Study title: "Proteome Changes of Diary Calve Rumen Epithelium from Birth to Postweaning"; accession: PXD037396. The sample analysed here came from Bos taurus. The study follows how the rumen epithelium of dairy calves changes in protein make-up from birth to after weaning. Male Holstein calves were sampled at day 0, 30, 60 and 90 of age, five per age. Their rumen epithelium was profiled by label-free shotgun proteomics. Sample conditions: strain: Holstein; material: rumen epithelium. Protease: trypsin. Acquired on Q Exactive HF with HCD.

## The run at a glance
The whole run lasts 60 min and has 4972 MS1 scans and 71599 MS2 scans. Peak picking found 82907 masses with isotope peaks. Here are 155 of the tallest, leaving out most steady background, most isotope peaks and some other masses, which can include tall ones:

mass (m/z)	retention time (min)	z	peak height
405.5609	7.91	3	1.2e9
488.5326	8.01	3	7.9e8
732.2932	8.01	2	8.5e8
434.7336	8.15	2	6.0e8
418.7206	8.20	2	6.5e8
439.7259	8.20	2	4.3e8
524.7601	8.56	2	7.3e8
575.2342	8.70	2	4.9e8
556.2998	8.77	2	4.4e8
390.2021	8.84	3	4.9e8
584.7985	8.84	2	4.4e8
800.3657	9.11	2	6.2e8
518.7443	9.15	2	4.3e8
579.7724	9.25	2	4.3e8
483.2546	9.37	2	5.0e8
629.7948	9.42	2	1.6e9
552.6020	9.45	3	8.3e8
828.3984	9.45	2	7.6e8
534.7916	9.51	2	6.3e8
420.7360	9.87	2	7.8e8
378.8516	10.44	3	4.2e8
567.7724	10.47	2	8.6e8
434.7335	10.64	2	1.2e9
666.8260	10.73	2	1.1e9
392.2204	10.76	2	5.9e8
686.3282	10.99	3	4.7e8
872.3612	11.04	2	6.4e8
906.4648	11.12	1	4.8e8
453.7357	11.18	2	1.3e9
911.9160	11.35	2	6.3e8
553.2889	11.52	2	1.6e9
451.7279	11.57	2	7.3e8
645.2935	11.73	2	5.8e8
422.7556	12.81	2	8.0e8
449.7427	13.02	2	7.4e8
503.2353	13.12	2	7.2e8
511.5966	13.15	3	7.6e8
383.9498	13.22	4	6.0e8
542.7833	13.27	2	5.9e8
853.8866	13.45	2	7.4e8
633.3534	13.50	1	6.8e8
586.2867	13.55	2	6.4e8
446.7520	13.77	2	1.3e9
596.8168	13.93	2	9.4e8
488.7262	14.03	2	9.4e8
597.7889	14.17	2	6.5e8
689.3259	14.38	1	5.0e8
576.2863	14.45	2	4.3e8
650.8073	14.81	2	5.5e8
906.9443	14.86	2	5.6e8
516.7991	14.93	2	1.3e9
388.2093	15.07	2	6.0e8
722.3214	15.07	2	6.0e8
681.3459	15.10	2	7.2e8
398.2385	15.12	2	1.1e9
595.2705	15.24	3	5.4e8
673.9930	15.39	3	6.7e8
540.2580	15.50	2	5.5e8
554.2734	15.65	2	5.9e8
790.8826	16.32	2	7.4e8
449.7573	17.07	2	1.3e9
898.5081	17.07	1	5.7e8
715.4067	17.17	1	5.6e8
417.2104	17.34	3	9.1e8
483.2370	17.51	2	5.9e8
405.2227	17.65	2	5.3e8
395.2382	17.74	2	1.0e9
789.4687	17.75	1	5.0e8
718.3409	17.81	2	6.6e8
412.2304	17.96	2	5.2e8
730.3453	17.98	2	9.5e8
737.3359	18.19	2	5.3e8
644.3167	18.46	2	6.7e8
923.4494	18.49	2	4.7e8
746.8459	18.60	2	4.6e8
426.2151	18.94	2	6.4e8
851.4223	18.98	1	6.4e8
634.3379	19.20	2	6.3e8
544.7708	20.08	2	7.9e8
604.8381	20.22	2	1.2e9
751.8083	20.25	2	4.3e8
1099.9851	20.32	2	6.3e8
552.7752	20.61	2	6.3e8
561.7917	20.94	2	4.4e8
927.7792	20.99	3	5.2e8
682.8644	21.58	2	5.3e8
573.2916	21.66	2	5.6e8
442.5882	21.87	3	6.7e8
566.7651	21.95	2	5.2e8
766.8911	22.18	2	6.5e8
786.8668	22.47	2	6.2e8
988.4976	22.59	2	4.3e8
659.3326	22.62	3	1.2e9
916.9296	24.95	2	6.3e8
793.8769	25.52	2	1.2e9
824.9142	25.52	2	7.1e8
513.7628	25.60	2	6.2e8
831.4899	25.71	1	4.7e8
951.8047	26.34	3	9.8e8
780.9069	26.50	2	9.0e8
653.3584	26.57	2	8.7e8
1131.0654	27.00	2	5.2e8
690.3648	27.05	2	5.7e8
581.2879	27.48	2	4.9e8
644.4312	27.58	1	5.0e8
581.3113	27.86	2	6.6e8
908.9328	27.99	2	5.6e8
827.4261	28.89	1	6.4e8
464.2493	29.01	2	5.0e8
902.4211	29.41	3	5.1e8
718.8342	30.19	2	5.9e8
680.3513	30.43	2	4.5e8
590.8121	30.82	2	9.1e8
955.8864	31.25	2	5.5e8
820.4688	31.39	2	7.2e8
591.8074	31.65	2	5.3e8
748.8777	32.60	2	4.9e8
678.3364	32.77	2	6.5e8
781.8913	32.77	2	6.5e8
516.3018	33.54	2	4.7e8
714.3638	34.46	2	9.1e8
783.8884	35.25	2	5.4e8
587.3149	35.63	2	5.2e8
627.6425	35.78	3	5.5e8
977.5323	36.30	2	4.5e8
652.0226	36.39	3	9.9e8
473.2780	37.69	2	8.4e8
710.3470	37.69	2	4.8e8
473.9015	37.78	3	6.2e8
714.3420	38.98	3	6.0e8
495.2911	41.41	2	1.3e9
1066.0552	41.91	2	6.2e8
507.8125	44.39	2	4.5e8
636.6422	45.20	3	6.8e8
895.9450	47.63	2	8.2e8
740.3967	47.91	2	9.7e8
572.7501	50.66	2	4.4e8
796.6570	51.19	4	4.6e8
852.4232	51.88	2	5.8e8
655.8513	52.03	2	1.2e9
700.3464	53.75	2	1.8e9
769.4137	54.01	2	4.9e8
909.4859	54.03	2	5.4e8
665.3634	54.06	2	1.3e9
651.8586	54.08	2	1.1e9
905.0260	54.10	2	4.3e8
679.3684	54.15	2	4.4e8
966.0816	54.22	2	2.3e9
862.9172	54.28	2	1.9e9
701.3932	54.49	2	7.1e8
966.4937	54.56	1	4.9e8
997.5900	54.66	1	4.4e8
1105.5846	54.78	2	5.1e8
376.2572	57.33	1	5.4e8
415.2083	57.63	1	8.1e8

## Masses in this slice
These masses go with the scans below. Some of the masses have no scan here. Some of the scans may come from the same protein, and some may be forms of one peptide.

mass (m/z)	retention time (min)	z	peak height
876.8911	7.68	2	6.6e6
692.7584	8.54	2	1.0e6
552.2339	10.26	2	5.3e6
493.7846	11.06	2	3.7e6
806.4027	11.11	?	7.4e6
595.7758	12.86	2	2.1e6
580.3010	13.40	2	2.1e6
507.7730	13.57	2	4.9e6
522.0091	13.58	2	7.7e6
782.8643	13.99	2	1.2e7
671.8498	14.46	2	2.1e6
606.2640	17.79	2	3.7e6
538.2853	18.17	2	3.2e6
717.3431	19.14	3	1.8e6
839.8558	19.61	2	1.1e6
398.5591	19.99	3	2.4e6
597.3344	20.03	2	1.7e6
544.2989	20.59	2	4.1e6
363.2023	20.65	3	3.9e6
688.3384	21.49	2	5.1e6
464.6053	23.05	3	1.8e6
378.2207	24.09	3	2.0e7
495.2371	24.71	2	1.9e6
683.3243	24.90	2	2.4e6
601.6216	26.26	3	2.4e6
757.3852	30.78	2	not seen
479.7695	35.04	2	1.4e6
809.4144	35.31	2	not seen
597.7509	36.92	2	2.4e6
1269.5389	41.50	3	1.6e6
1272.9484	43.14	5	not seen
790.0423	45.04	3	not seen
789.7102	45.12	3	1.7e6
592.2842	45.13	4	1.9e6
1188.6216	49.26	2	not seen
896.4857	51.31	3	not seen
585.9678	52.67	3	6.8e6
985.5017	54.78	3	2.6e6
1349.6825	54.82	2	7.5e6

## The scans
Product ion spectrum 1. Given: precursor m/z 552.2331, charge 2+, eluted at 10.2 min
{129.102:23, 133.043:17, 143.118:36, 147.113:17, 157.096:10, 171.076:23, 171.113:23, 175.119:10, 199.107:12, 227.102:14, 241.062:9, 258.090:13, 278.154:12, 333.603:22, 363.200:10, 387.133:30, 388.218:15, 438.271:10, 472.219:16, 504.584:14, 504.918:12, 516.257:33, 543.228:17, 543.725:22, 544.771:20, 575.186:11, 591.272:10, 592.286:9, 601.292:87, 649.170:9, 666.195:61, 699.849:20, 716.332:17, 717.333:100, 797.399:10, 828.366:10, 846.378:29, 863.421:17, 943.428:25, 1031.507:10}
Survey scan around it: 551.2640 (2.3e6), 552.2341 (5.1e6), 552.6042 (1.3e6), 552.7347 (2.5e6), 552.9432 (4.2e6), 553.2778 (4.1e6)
Plausible peptides: unknown

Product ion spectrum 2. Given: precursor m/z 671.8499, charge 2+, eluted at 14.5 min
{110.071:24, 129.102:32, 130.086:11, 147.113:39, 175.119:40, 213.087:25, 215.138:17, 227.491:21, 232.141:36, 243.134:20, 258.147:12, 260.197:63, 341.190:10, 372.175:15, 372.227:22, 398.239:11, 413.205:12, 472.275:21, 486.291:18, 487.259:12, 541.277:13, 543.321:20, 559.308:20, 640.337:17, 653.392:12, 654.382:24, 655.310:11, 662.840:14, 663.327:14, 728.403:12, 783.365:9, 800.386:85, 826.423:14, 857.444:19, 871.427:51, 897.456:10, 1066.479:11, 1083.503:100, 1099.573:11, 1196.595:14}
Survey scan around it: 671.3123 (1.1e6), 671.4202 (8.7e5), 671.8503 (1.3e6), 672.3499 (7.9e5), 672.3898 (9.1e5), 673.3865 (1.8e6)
Plausible peptides:
- RLQGETDAPDLK | 0.90
Explained peaks: b10 at 1083.50 | b7 at 800.39 | y2 at 260.20 | b8 at 871.43 | y1 at 147.11 | y1-18 at 129.10 | int(PD) at 213.09 | y4 at 472.28 | y5 at 543.32 | y6-18 at 640.34 | precursor-18^2 at 662.84 | b11 at 1196.60 | precursor-17^2 at 663.33 | b10-17 at 1066.48 | y1-17 at 130.09 | b7-17 at 783.37

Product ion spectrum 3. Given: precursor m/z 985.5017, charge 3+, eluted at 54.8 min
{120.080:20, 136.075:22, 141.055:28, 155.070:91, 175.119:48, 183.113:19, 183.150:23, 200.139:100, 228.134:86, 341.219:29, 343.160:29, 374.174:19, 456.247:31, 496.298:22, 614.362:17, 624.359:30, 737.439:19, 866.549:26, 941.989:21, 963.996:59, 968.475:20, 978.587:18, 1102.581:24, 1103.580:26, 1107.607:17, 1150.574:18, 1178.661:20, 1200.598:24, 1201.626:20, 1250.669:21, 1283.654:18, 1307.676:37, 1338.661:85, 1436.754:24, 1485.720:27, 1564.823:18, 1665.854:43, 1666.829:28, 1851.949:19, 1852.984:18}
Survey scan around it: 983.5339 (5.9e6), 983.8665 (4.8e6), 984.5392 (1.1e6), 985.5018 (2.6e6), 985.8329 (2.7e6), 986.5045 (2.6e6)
Plausible peptides:
- NLLDVTC[Carbamidomethyl]SSLSVTQEEAEQLLQALHR | 0.99
Explained peaks: a2 at 200.14 | b2 at 228.13 | y1 at 175.12 | y14 at 1665.85 | b4 at 456.25 | y5 at 624.36 | b3 at 341.22 | y21^2 at 1200.60 | y12 at 1436.75 | y4 at 496.30 | y10 at 1178.66 | y6 at 737.44 | y16 at 1851.95 | y13 at 1564.82 | y8 at 978.59

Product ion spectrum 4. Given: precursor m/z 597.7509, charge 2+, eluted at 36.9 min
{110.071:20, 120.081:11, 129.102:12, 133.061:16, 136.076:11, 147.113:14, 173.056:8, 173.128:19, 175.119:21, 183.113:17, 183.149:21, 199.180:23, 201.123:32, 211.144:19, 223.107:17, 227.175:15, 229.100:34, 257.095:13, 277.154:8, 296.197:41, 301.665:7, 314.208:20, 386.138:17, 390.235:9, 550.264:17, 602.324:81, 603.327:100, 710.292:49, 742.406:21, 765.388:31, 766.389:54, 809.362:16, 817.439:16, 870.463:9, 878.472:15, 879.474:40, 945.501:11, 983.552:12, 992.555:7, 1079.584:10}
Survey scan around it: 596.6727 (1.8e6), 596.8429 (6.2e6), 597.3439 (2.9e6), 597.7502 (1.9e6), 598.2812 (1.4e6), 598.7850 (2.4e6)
Plausible peptides:
- C[Pyro-carbamidomethyl]IEVC[Carbamidomethyl]C[Carbamidomethyl]GSVK | 0.75
Explained peaks: y6 at 710.29 | a2 at 229.10 | b3 at 386.14 | y5 at 550.26 | y7 at 809.36 | y1 at 147.11 | b2 at 257.10 | y1-18 at 129.10 | y4 at 390.24

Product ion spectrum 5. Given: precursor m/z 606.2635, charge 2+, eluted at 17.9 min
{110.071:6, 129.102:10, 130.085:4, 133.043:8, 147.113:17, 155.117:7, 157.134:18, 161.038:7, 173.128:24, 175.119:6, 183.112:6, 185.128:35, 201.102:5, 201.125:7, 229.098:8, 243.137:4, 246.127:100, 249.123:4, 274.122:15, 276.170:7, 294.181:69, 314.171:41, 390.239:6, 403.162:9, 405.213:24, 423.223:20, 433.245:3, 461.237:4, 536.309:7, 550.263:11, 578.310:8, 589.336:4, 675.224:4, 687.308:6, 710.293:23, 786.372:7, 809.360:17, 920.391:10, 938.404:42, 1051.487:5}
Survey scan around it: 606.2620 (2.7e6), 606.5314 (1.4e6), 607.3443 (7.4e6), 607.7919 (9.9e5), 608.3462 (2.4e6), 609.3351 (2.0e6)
Plausible peptides:
- C[Carbamidomethyl]IEVC[Carbamidomethyl]C[Carbamidomethyl]GSVK | 0.99
Explained peaks: a2 at 246.13 | y8 at 938.40 | y6 at 710.29 | y1 at 147.11 | y7 at 809.36 | b2 at 274.12 | y5 at 550.26 | y1-18 at 129.10 | y8-18 at 920.39 | b3 at 403.16 | a1 at 133.04 | y9 at 1051.49 | y1-17 at 130.09

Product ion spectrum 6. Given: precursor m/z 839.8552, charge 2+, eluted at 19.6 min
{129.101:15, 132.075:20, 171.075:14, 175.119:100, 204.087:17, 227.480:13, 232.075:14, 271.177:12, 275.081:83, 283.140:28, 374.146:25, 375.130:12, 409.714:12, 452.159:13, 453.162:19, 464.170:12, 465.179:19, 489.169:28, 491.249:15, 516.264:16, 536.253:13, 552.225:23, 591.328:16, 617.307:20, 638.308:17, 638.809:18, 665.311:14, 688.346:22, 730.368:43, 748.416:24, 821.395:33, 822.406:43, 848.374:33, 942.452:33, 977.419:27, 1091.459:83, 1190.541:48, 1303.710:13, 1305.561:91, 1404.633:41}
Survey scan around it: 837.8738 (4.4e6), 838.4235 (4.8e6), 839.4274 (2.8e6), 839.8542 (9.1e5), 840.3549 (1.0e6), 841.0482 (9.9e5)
Plausible peptides:
- NC[Carbamidomethyl]VDVNEC[Carbamidomethyl]ATGFHR | 0.99
Explained peaks: y1 at 175.12 | y11 at 1305.56 | b2 at 275.08 | y9 at 1091.46 | y10 at 1190.54 | y12 at 1404.63 | y7 at 848.37 | b4 at 489.17 | y8 at 977.42 | b3 at 374.15 | y6 at 688.35 | y5 at 617.31 | y4 at 516.26 | int(C[Carbamidomethyl]A) at 232.08 | int(C[Carbamidomethyl]VD) at 375.13

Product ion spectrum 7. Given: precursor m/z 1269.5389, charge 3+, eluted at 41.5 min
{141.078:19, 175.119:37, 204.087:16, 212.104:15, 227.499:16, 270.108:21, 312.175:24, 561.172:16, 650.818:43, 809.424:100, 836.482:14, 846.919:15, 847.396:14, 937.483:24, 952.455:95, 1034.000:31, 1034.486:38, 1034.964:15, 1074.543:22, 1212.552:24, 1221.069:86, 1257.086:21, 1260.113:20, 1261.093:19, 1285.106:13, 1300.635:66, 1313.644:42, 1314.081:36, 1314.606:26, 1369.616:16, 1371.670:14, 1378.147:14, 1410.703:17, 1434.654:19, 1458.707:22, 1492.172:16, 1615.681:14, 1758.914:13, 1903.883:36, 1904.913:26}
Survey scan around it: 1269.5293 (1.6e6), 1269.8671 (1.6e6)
Plausible peptides:
- DGPMC[Carbamidomethyl]MMDNQGGAPNYYPNSFSAPEHQPSALEHR selected as M+1 | 0.99
Explained peaks: y7 at 809.42 | y17^2 at 952.46 | y21^2 at 1221.07 | y11 at 1300.64 | y11^2 at 650.82 | y1 at 175.12 | y17 at 1903.88 | y18^2 at 1034.00 | y2 at 312.18 | y8 at 937.48 | y21-17^2 at 1212.55 | y13 at 1458.71 | y9 at 1074.54 | b3 at 270.11 | y26^2 at 1434.65 | b5 at 561.17 | y27^2 at 1492.17 | y15^2 at 846.92 | int(PN) at 212.10 | y12 at 1371.67 | y23^2 at 1285.11

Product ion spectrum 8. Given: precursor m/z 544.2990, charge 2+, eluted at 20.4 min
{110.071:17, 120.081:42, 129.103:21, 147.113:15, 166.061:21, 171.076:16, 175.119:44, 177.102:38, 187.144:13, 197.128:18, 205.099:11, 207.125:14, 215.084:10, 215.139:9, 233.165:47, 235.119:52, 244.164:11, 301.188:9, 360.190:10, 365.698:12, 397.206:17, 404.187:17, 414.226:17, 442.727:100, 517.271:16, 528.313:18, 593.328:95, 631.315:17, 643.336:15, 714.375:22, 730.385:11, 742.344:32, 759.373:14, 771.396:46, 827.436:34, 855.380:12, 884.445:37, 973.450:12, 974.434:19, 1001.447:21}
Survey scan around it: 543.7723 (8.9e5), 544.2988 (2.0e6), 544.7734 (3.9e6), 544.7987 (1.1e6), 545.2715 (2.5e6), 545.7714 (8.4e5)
Plausible peptides:
- FLPHPVYSK | 0.99
Explained peaks: y5 at 593.33 | a2 at 233.17 | imm F at 120.08 | y7 at 827.44 | y1-18 at 129.10 | imm H at 110.07 | y3 at 397.21 | y7^2 at 414.23 | y1 at 147.11 | y6^2 at 365.70 | y6 at 730.39 | int(PVY) at 360.19

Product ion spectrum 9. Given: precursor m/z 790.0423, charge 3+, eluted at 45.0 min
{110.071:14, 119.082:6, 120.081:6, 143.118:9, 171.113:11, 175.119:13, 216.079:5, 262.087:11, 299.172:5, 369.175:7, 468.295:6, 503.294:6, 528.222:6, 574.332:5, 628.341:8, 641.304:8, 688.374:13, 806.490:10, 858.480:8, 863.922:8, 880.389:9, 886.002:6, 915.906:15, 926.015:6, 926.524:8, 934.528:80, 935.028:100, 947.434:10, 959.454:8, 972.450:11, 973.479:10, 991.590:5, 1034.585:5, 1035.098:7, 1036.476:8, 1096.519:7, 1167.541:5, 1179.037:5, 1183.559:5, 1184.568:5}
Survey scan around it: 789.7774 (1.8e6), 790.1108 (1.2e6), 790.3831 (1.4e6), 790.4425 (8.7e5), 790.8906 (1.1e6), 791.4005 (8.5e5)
Plausible peptides:
- FGGEHIPNSPFHVLAC[Carbamidomethyl]EAMPR selected as M+2 | 0.45
- FGGEHIPN[Deamidated]SPFHVLAC[Carbamidomethyl]EAMPR selected as M+1 | 0.05
The extra dalton could be deamidation or an isotope peak.
Explained peaks (first sequence): imm H at 110.07 | y1 at 175.12 | y8 at 947.43 | b6 at 641.30 | b10 at 1036.48 | b20^2 at 1096.52 | imm F at 120.08 | b5 at 528.22 | b11 13C at 1184.57 | b11 at 1183.56

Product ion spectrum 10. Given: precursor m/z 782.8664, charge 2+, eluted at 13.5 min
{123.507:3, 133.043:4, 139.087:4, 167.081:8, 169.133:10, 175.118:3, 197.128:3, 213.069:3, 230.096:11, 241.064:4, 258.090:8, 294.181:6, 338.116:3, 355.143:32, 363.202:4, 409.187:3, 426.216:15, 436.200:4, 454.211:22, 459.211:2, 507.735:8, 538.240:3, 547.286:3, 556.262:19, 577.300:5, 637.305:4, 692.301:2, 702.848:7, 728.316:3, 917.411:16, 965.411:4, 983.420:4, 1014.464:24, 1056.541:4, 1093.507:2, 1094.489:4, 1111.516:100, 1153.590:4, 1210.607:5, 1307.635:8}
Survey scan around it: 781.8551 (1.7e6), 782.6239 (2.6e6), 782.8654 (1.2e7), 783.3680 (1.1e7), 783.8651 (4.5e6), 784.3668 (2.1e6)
Plausible peptides:
- C[Carbamidomethyl]PPVPPPQQC[Carbamidomethyl]QEK | 0.99
Explained peaks: y9 at 1111.52 | b3 at 355.14 | y8 at 1014.46 | b4 at 454.21 | y9^2 at 556.26 | y7 at 917.41 | a4 at 426.22 | a2 at 230.10 | int(PV-28) at 169.13 | y8^2 at 507.74 | y11 at 1307.64 | b2 at 258.09 | y12^2 at 702.85 | int(PPV) at 294.18 | a1 at 133.04 | b4-18 at 436.20 | y9-17 at 1094.49 | int(PV) at 197.13 | y7^2 at 459.21 | y5 at 692.30 | y9-18 at 1093.51

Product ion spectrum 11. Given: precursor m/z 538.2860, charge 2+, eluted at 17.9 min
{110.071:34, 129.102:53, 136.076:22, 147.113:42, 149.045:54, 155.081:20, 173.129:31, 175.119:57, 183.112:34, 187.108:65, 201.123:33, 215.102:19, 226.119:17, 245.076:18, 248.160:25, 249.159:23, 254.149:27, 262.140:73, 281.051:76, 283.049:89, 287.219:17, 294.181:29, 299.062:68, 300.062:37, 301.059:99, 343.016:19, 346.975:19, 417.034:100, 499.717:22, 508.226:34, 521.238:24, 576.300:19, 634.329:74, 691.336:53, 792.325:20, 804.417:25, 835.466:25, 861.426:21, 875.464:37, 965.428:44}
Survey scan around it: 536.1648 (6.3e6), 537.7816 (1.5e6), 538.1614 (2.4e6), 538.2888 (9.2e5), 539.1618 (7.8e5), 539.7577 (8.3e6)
Plausible peptides:
- VTAIDVSTNR | 0.90
Explained peaks: y1 at 175.12 | y6 at 691.34 | y8 at 875.46 | b2-18 at 183.11 | b2 at 201.12 | a2 at 173.13 | b3-18 at 254.15 | y7 at 804.42 | y5 at 576.30

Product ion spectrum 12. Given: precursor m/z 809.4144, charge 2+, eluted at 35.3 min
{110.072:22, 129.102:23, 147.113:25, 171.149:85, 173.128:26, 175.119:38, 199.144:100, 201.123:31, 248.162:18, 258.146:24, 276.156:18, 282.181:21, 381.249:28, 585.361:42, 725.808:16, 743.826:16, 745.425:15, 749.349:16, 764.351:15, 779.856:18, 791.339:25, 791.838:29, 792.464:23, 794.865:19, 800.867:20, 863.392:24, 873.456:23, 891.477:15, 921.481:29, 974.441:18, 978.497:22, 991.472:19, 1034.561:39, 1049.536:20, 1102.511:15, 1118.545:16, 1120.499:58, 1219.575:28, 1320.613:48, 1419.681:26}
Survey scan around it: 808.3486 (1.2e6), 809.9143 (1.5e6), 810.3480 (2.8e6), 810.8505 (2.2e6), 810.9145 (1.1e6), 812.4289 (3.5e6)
Plausible peptides:
- VVVTVEQTEEDLEK | 0.99
Explained peaks: b2 at 199.14 | a2 at 171.15 | y9 at 1120.50 | y11 at 1320.61 | int(VT) at 201.12 | y10 at 1219.58 | b4-18 at 381.25 | y12 at 1419.68 | int(VT-28) at 173.13 | y1 at 147.11 | y2-18 at 258.15 | y7 at 863.39 | y1-18 at 129.10 | y8 at 991.47 | y8-17 at 974.44 | y2 at 276.16 | y9-18 at 1102.51

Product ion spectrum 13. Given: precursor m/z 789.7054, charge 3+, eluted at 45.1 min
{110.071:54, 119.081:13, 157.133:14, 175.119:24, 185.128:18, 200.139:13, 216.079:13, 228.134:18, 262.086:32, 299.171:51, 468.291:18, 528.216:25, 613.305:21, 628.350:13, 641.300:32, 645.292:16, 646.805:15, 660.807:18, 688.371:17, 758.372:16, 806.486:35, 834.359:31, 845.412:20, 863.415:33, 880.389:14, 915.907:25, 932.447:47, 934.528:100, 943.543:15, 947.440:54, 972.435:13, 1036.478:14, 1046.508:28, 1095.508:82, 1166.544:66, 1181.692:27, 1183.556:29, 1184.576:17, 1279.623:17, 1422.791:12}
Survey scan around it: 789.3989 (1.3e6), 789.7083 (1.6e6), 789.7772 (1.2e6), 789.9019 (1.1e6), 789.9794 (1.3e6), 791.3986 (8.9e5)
Plausible peptides:
- FGGEHIPNSPFHVLAC[Carbamidomethyl]EAMPR selected as M+1 | 0.90
Explained peaks: b11-17 at 1166.54 | imm H at 110.07 | y8 at 947.44 | y15^2 at 863.42 | b6 at 641.30 | y7 at 834.36 | b11 at 1183.56 | y9 at 1046.51 | b5 at 528.22 | y1 at 175.12 | a6 at 613.31 | b12^2 at 660.81 | b14-17^2 at 758.37 | b10 at 1036.48

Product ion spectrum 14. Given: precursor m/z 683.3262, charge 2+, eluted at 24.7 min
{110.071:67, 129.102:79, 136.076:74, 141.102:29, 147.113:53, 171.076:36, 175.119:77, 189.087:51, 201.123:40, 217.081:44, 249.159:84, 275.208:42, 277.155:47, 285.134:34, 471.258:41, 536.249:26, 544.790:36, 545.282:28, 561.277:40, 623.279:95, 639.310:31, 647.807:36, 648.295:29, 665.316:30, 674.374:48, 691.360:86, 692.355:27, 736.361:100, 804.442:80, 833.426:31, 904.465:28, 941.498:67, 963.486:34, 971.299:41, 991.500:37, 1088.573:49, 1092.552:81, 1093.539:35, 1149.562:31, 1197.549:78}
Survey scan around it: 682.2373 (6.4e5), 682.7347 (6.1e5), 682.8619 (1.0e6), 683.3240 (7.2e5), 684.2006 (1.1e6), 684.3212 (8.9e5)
Plausible peptides:
- SEGENIISSNMGK | 0.90
Explained peaks: y7 at 736.36 | y6 at 623.28 | y10 at 1092.55 | y1-18 at 129.10 | y1 at 147.11 | a2 at 189.09 | b2 at 217.08 | y9 at 963.49 | y11 at 1149.56 | y5 at 536.25

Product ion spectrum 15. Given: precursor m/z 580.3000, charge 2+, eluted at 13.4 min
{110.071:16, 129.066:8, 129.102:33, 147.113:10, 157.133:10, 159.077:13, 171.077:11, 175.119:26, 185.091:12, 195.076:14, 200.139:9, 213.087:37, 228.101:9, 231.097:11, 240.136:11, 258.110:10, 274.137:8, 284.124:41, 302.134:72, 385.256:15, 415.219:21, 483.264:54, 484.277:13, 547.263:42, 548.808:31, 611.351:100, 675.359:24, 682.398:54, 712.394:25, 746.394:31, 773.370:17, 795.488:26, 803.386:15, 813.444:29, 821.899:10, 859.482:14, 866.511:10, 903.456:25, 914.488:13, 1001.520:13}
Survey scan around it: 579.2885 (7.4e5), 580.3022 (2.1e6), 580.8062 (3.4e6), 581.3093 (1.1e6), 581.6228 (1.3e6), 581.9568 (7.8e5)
Plausible peptides:
- ASSTTTPEPIR | 0.99
Explained peaks: y5 at 611.35 | y7 at 813.44 | y1 at 175.12 | y6 at 712.39 | y3 at 385.26 | b2 at 159.08 | y8 at 914.49 | y9 at 1001.52 | b3-18 at 228.10

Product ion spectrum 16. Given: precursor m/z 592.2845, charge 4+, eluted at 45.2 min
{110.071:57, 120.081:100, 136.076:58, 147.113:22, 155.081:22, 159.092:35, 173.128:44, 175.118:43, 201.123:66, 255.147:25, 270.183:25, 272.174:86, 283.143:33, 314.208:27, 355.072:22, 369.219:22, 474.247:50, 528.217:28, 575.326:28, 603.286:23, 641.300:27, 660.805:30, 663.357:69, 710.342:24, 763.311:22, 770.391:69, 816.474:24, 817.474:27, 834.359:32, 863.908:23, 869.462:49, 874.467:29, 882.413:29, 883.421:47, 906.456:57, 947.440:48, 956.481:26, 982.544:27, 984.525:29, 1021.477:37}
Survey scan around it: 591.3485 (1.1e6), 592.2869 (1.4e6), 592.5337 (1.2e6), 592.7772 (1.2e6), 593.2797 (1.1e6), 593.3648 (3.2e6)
Plausible peptides:
- FGGEHIPNSPFHVLAC[Carbamidomethyl]EAMPR | 0.99
Explained peaks: imm F at 120.08 | y2 at 272.17 | imm H at 110.07 | y4 at 474.25 | y8 at 947.44 | y1 at 175.12 | y7 at 834.36 | b12^2 at 660.81 | b16^2 at 882.41 | b5 at 528.22 | b6 at 641.30 | y2-17 at 255.15 | b13^2 at 710.34 | y5 at 603.29 | y6 at 763.31

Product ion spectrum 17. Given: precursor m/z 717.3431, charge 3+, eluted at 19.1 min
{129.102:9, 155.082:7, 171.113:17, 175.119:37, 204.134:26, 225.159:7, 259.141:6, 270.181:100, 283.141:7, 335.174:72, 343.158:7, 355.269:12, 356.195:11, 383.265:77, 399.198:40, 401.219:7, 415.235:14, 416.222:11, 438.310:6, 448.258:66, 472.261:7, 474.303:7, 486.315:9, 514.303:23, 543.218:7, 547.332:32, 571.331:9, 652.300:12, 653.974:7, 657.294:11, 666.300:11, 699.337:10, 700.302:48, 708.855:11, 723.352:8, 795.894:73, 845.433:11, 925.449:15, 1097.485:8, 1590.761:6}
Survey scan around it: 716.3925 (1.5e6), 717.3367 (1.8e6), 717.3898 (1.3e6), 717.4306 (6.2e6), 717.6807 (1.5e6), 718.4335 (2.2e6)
Plausible peptides:
- ATQC[Carbamidomethyl]VPQEEIRDDNPHLK | 0.60
Explained peaks: y13^2 at 795.89 | y15^2 at 925.45 | y14^2 at 845.43 | b6 at 657.29 | y1-18 at 129.10 | b2-18 at 155.08 | b3-18 at 283.14 | b5-17 at 543.22 | y13 at 1590.76

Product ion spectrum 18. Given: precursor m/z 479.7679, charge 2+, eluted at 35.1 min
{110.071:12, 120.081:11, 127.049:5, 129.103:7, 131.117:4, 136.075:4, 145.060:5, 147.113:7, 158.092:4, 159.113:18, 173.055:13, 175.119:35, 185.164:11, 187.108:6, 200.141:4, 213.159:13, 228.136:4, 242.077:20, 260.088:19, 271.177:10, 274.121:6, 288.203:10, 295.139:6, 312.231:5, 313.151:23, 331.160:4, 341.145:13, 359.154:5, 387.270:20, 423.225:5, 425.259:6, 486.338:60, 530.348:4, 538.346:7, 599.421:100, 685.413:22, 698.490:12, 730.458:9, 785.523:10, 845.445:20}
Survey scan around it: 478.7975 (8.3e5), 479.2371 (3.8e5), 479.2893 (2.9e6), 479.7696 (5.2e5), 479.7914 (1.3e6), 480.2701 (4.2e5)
Plausible peptides:
- IC[Carbamidomethyl]FLHLR | 0.99
Explained peaks: y1 at 175.12 | y5 at 685.41 | y6 at 845.45 | imm H at 110.07 | imm F at 120.08 | y2 at 288.20 | y2-17 at 271.18 | y4 at 538.35 | b2 at 274.12 | y3 at 425.26 | y6^2 at 423.23 | y1-17 at 158.09

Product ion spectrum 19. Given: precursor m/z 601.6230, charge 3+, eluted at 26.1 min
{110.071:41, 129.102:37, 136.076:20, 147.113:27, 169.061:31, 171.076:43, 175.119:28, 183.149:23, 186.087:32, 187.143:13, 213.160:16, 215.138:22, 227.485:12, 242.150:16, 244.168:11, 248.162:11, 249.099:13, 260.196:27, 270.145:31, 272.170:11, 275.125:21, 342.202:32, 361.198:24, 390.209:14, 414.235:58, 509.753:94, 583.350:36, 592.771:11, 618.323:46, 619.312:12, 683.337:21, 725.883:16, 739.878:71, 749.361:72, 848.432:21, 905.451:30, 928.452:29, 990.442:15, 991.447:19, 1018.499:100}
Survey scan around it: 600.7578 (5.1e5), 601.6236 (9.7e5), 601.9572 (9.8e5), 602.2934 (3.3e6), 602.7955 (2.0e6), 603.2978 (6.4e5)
Plausible peptides: no peptide assigned

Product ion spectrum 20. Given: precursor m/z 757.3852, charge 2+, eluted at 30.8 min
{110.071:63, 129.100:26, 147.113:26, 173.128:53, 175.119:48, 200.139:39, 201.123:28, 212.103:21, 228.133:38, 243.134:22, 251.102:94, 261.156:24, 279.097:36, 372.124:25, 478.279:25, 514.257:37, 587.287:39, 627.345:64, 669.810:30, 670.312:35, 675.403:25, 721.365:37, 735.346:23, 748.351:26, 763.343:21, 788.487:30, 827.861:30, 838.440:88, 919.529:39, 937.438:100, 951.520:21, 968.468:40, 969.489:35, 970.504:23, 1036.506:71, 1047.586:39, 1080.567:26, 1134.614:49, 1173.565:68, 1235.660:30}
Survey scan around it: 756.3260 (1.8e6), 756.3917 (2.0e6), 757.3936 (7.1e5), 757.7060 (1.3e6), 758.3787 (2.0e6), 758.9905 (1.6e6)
Plausible peptides:
- DYTSGAMLTGELKK | 0.95
Explained peaks: a2 at 251.10 | y11 at 1134.61 | y10 at 1047.59 | y8 at 919.53 | b2 at 279.10 | y7 at 788.49 | y12 at 1235.66 | y1 at 147.11 | y6 at 675.40
Probably mixed in: NLLHVTDTGVGMTR [z=2] - y1 at 175.12 | b2 at 228.13 | b4 at 478.28 | y7 at 721.37 | y9 at 937.44 | y10 at 1036.51 | y11 at 1173.57

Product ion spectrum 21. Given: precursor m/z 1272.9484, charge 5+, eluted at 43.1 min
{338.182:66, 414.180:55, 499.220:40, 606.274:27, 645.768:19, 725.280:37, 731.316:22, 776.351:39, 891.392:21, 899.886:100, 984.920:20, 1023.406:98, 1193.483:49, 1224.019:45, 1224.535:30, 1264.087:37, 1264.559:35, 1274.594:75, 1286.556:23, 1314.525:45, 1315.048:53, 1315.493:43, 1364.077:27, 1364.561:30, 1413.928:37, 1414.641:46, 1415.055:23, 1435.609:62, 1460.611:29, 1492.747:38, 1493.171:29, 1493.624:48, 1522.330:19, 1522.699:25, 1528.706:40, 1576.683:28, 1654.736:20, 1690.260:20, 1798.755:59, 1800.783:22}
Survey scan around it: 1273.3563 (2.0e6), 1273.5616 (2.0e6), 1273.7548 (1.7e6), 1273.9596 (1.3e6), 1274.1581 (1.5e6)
Plausible peptides: no peptide assigned

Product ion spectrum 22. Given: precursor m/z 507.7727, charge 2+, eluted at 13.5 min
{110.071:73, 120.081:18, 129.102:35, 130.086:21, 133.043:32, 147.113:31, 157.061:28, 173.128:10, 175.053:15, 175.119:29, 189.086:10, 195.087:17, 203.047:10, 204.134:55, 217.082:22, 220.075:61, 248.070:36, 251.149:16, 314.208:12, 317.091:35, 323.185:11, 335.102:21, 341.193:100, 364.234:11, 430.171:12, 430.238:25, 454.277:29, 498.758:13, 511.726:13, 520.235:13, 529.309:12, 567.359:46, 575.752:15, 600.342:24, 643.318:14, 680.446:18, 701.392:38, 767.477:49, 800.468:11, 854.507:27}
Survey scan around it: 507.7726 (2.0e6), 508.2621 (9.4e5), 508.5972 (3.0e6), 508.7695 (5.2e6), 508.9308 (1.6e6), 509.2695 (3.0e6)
Plausible peptides:
- C[Carbamidomethyl]SSILIHGK | 0.99
Explained peaks: y3 at 341.19 | imm H at 110.07 | a2 at 220.08 | y2 at 204.13 | y7 at 767.48 | y5 at 567.36 | b2 at 248.07 | b3-18 at 317.09 | y1-18 at 129.10 | a1 at 133.04 | y1 at 147.11 | y4 at 454.28 | y8 at 854.51 | y1-17 at 130.09 | b3 at 335.10 | y6 at 680.45 | int(HG) at 195.09 | int(IH) at 251.15 | int(SIL) at 314.21 | b4-18 at 430.17 | int(LIH) at 364.23 | y3-18 at 323.19

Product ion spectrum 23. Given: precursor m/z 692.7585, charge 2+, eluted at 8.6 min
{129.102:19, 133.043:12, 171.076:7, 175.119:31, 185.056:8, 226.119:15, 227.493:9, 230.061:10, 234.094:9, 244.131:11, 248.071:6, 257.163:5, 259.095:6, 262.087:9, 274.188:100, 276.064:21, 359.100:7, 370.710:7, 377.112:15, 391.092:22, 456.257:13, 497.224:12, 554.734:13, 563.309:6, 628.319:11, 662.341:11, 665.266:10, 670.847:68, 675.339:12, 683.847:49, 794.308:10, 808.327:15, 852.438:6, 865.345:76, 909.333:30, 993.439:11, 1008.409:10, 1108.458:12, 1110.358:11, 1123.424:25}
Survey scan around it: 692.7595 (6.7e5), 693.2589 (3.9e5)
Plausible peptides:
- C[Carbamidomethyl]TDVDEC[Carbamidomethyl]SENR | 0.99
Explained peaks: y1 at 175.12 | y7 at 909.33 | y9 at 1123.42 | b3 at 377.11 | a1 at 133.04 | y6 at 794.31 | y5 at 665.27 | y8 at 1008.41 | a2 at 234.09 | b2 at 262.09 | b3-18 at 359.10

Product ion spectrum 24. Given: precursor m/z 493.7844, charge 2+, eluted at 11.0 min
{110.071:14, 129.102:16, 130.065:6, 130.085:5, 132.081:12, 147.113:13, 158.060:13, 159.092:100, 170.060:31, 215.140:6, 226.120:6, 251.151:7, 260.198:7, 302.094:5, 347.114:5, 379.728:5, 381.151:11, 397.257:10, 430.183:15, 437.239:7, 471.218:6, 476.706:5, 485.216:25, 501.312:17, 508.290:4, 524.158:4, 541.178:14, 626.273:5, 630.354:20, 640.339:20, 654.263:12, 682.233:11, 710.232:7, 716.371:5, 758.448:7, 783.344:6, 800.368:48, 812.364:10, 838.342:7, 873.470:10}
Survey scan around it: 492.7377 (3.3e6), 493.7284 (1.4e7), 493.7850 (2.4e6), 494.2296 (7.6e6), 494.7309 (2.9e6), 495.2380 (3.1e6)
Plausible peptides:
- IDKELVNR | 0.90
Explained peaks: y5 at 630.35 | y4 at 501.31 | y7 at 873.47 | y6 at 758.45 | y7^2 at 437.24 | y6^2 at 379.73

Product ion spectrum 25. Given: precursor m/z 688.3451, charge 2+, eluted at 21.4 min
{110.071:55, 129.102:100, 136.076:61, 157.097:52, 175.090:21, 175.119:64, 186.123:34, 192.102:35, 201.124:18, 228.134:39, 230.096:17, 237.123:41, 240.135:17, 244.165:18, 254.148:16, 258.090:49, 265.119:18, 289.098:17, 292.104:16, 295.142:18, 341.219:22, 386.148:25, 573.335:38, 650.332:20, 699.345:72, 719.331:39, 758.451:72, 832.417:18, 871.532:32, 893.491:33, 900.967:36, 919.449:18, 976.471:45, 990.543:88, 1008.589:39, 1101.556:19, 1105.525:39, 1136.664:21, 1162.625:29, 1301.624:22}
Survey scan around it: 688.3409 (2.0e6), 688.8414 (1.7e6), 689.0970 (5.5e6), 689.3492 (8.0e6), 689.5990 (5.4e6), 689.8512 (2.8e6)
Plausible peptides:
- PC[Carbamidomethyl]QPPPVVC[Carbamidomethyl]PPK | 0.80
Explained peaks: y1-18 at 129.10 | y9 at 990.54 | b2 at 258.09 | y8 at 893.49 | b3 at 386.15 | y3 at 341.22 | y2 at 244.17 | a2 at 230.10

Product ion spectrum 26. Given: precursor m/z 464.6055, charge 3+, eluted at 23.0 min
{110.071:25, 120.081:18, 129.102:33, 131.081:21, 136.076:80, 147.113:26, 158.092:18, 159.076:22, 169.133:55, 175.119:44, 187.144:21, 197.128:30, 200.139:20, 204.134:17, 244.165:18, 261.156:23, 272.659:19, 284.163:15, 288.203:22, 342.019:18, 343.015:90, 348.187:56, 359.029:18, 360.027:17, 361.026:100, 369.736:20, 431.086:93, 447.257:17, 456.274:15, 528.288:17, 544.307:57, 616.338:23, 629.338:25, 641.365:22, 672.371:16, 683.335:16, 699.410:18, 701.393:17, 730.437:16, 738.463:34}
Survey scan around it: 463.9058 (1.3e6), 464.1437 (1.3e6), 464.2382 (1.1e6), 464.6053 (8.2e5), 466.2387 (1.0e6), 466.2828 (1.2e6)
Plausible peptides:
- VPSVAEAPQLRPK | 0.90
Explained peaks: a2 at 169.13 | y6 at 738.46 | y1-18 at 129.10 | b2 at 197.13 | y1 at 147.11 | y6^2 at 369.74 | y2 at 244.17 | b3 at 284.16

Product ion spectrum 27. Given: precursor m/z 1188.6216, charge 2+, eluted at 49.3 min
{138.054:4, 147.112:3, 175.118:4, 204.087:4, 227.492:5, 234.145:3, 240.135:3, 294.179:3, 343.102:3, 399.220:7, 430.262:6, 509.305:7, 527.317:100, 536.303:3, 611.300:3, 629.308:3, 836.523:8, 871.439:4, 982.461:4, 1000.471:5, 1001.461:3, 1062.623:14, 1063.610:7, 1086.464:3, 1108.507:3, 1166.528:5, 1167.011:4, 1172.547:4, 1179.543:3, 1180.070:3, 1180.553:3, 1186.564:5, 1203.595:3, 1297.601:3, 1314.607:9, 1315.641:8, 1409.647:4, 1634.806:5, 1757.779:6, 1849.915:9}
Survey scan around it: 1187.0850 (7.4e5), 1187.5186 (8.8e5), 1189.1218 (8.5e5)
Plausible peptides:
- EKEELIEEWQPEPLVPPVSK | 0.99
Explained peaks: y5 at 527.32 | y10 at 1062.62 | b15 at 1849.92 | b10 at 1314.61 | y8 at 836.52 | y5-18 at 509.31 | y4 at 430.26 | b9 at 1186.56 | b8 at 1000.47 | b7 at 871.44 | b8-18 at 982.46 | b10-17 at 1297.60 | b5 at 629.31 | int(PEPLV) at 536.30 | int(VPP) at 294.18 | y1 at 147.11 | b2-18 at 240.14 | b5-18 at 611.30 | y2 at 234.15

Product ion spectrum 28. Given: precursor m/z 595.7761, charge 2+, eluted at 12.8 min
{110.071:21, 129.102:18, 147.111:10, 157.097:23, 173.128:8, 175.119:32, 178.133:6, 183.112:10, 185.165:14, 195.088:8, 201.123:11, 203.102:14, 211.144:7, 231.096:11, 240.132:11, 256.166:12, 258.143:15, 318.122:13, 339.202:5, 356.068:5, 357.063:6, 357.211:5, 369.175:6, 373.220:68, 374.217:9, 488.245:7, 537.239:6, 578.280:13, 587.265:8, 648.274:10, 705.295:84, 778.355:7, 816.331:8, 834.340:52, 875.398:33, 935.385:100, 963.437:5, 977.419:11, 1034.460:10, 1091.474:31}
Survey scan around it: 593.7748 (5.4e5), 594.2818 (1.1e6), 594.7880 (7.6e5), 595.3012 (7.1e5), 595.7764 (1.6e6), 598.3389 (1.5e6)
Plausible peptides:
- VGVTEGC[Carbamidomethyl]DPTR | 0.99
Explained peaks: y8 at 935.39 | y6 at 705.30 | y3 at 373.22 | y7 at 834.34 | y1 at 175.12 | y10 at 1091.47 | b2 at 157.10 | a2 at 129.10 | int(GVT) at 258.14 | int(TE-28) at 203.10 | b3 at 256.17 | int(VT) at 201.12 | int(TE) at 231.10 | int(GVT-18) at 240.13 | y5 at 648.27 | y9 at 1034.46 | int(VT-18) at 183.11 | int(VT-28) at 173.13 | precursor-17^2 at 587.27 | y7-18 at 816.33 | y4 at 488.25 | y10-18^2 at 537.24 | b4 at 357.21 | b4-18 at 339.20

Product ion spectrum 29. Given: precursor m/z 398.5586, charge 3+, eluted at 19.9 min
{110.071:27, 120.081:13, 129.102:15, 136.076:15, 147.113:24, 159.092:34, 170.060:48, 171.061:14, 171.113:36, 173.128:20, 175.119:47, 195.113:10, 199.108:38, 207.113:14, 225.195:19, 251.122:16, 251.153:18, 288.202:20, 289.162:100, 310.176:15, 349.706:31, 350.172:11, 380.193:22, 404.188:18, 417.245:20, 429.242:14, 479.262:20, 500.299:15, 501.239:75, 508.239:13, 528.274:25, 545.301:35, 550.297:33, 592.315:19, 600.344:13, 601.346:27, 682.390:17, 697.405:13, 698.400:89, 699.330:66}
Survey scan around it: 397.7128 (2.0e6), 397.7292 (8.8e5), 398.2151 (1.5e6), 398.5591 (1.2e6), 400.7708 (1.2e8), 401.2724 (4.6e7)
Plausible peptides:
- IHEVAVQELR | 0.99
Explained peaks: y1 at 175.12 | y4 at 545.30 | b5 at 550.30 | imm H at 110.07 | y4-17 at 528.27 | b3 at 380.19 | y2 at 288.20 | b4 at 479.26 | y3 at 417.25 | b2 at 251.15 | y6-18 at 697.41

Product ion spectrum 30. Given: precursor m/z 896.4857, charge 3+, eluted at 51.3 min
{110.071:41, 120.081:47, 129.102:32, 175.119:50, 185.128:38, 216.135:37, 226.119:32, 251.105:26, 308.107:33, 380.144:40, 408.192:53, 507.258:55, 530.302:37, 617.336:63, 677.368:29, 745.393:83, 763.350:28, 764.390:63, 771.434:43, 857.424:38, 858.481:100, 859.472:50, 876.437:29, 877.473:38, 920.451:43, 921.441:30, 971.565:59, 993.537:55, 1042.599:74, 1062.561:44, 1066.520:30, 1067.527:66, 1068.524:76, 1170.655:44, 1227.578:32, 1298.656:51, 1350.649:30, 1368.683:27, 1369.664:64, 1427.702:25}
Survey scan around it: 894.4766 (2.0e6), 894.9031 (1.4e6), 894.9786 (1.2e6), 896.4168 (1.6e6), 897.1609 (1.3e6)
Plausible peptides:
- IAVSKPN[Deamidated]GPQPQADLQALLQSGAQVR | 0.80
Explained peaks: y8 at 858.48 | y7 at 745.39 | y10 at 1042.60 | y6 at 617.34 | y9 at 971.57 | b10 at 993.54 | y1 at 175.12 | y11 at 1170.66 | b2 at 185.13 | y5 at 530.30

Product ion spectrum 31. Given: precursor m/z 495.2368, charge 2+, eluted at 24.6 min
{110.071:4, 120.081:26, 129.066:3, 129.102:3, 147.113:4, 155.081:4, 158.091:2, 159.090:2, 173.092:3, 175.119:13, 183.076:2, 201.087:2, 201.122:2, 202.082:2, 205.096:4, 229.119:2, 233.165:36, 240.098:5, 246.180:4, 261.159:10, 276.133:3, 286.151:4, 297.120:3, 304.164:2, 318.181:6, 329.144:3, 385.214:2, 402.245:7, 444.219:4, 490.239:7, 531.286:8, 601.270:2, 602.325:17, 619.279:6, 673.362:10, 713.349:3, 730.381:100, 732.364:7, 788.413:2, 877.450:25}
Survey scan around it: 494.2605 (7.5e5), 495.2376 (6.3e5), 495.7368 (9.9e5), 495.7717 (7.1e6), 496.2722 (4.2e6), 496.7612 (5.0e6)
Plausible peptides:
- EQLEWER | 0.90
Explained peaks: y1 at 175.12 | y3 at 490.24 | y5 at 732.36 | y4 at 619.28 | b2-18 at 240.10 | y2-18 at 286.15 | y2 at 304.16 | y4-18 at 601.27 | imm W at 159.09 | y1-17 at 158.09
Probably mixed in: LFGAAEVQR [z=2] - b2 at 261.16 | b3 at 318.18 | y3 at 402.25 | y4 at 531.29 | y5 at 602.33 | y6 at 673.36 | y7 at 730.38 | y8 at 877.45

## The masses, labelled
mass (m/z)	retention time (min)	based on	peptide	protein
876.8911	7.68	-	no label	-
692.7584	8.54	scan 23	C[Carbamidomethyl]TDVDEC[Carbamidomethyl]SENR	NID2
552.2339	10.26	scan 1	no label	-
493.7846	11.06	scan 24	IDKELVNR	WARS1
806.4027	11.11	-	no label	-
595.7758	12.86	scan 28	VGVTEGC[Carbamidomethyl]DPTR	FLNC
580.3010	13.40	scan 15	ASSTTTPEPIR	ENAH
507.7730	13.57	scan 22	C[Carbamidomethyl]SSILIHGK	ATP1A1
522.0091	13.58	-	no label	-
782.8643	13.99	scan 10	C[Carbamidomethyl]PPVPPPQQC[Carbamidomethyl]QEK	Uncharacterized protein (A0ABI0NL95)
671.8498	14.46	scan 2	RLQGETDAPDLK	NID2
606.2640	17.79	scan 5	C[Carbamidomethyl]IEVC[Carbamidomethyl]C[Carbamidomethyl]GSVK	ATP1A1
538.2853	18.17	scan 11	VTAIDVSTNR	HSPA12B
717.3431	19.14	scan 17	ATQC[Carbamidomethyl]VPQEEIRDDNPHLK (uncertain)	GRPEL1, if the peptide is right
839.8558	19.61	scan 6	NC[Carbamidomethyl]VDVNEC[Carbamidomethyl]ATGFHR	NID2
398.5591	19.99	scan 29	IHEVAVQELR	MYH14
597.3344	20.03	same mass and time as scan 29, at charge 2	IHEVAVQELR	MYH14
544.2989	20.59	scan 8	FLPHPVYSK	Glutathione S-transferase (F6QEM8)
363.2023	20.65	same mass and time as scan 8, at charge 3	FLPHPVYSK	Glutathione S-transferase (F6QEM8)
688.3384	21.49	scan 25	PC[Carbamidomethyl]QPPPVVC[Carbamidomethyl]PPK (uncertain)	Uncharacterized protein (A0ABI0NL95), if the peptide is right
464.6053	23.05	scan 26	VPSVAEAPQLRPK	KANK2
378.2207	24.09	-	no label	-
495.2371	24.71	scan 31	EQLEWER	ENAH
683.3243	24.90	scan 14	SEGENIISSNMGK	ARCN1
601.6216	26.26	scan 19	no label	-
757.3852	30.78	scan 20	DYTSGAMLTGELKK	WARS1
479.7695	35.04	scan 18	IC[Carbamidomethyl]FLHLR	C4
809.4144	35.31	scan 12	VVVTVEQTEEDLEK	SPTLC1
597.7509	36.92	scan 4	C[Pyro-carbamidomethyl]IEVC[Carbamidomethyl]C[Carbamidomethyl]GSVK (uncertain)	ATP1A1, if the peptide is right
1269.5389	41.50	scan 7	DGPMC[Carbamidomethyl]MMDNQGGAPNYYPNSFSAPEHQPSALEHR selected as M+1	CAT
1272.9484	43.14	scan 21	no label	-
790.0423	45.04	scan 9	FGGEHIPNSPFHVLAC[Carbamidomethyl]EAMPR selected as M+2 (only a guess)	FLNC, if the peptide is right
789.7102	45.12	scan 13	FGGEHIPNSPFHVLAC[Carbamidomethyl]EAMPR selected as M+1	FLNC
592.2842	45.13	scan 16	FGGEHIPNSPFHVLAC[Carbamidomethyl]EAMPR	FLNC
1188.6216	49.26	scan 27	EKEELIEEWQPEPLVPPVSK	SPTLC1
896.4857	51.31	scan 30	IAVSKPN[Deamidated]GPQPQADLQALLQSGAQVR (uncertain)	PLD3, if the peptide is right
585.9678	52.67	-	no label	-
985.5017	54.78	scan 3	NLLDVTC[Carbamidomethyl]SSLSVTQEEAEQLLQALHR	COMMD9
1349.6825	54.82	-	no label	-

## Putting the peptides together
- Scans 2, 6 and 23: 3 peptides of Nidogen-2 (NID2, A7E306). These scans cover residues 387-398, 807-820 and 899-909 of its 1305 residues.
- Scans 5 and 22: 2 peptides of Sodium/potassium-transporting ATPase subunit alpha-1 (ATP1A1, Q08DA1). These scans cover residues 457-466 and 516-524 of its 1021 residues. Scan 4 may belong here too.
- Scans 12 and 27: 2 peptides of Serine palmitoyltransferase 1 (SPTLC1, Q3MHG1). These scans cover residues 56-75 and 446-459 of its 473 residues.
- Scans 13, 16 and 28: 2 peptides of Filamin C (FLNC, A0A3Q1LV98). These scans cover residues 1343-1353 and 1721-1741 of its 2720 residues. Scan 9 may belong here too.
- Scans 15 and 31: 2 peptides of Protein enabled homolog (ENAH, F1N214). These scans cover residues 251-257 and 711-721 of its 797 residues.
- Scans 20 and 24: 2 peptides of Tryptophan--tRNA ligase, cytoplasmic (WARS1, P17248). These scans cover residues 117-124 and 424-437 of its 476 residues.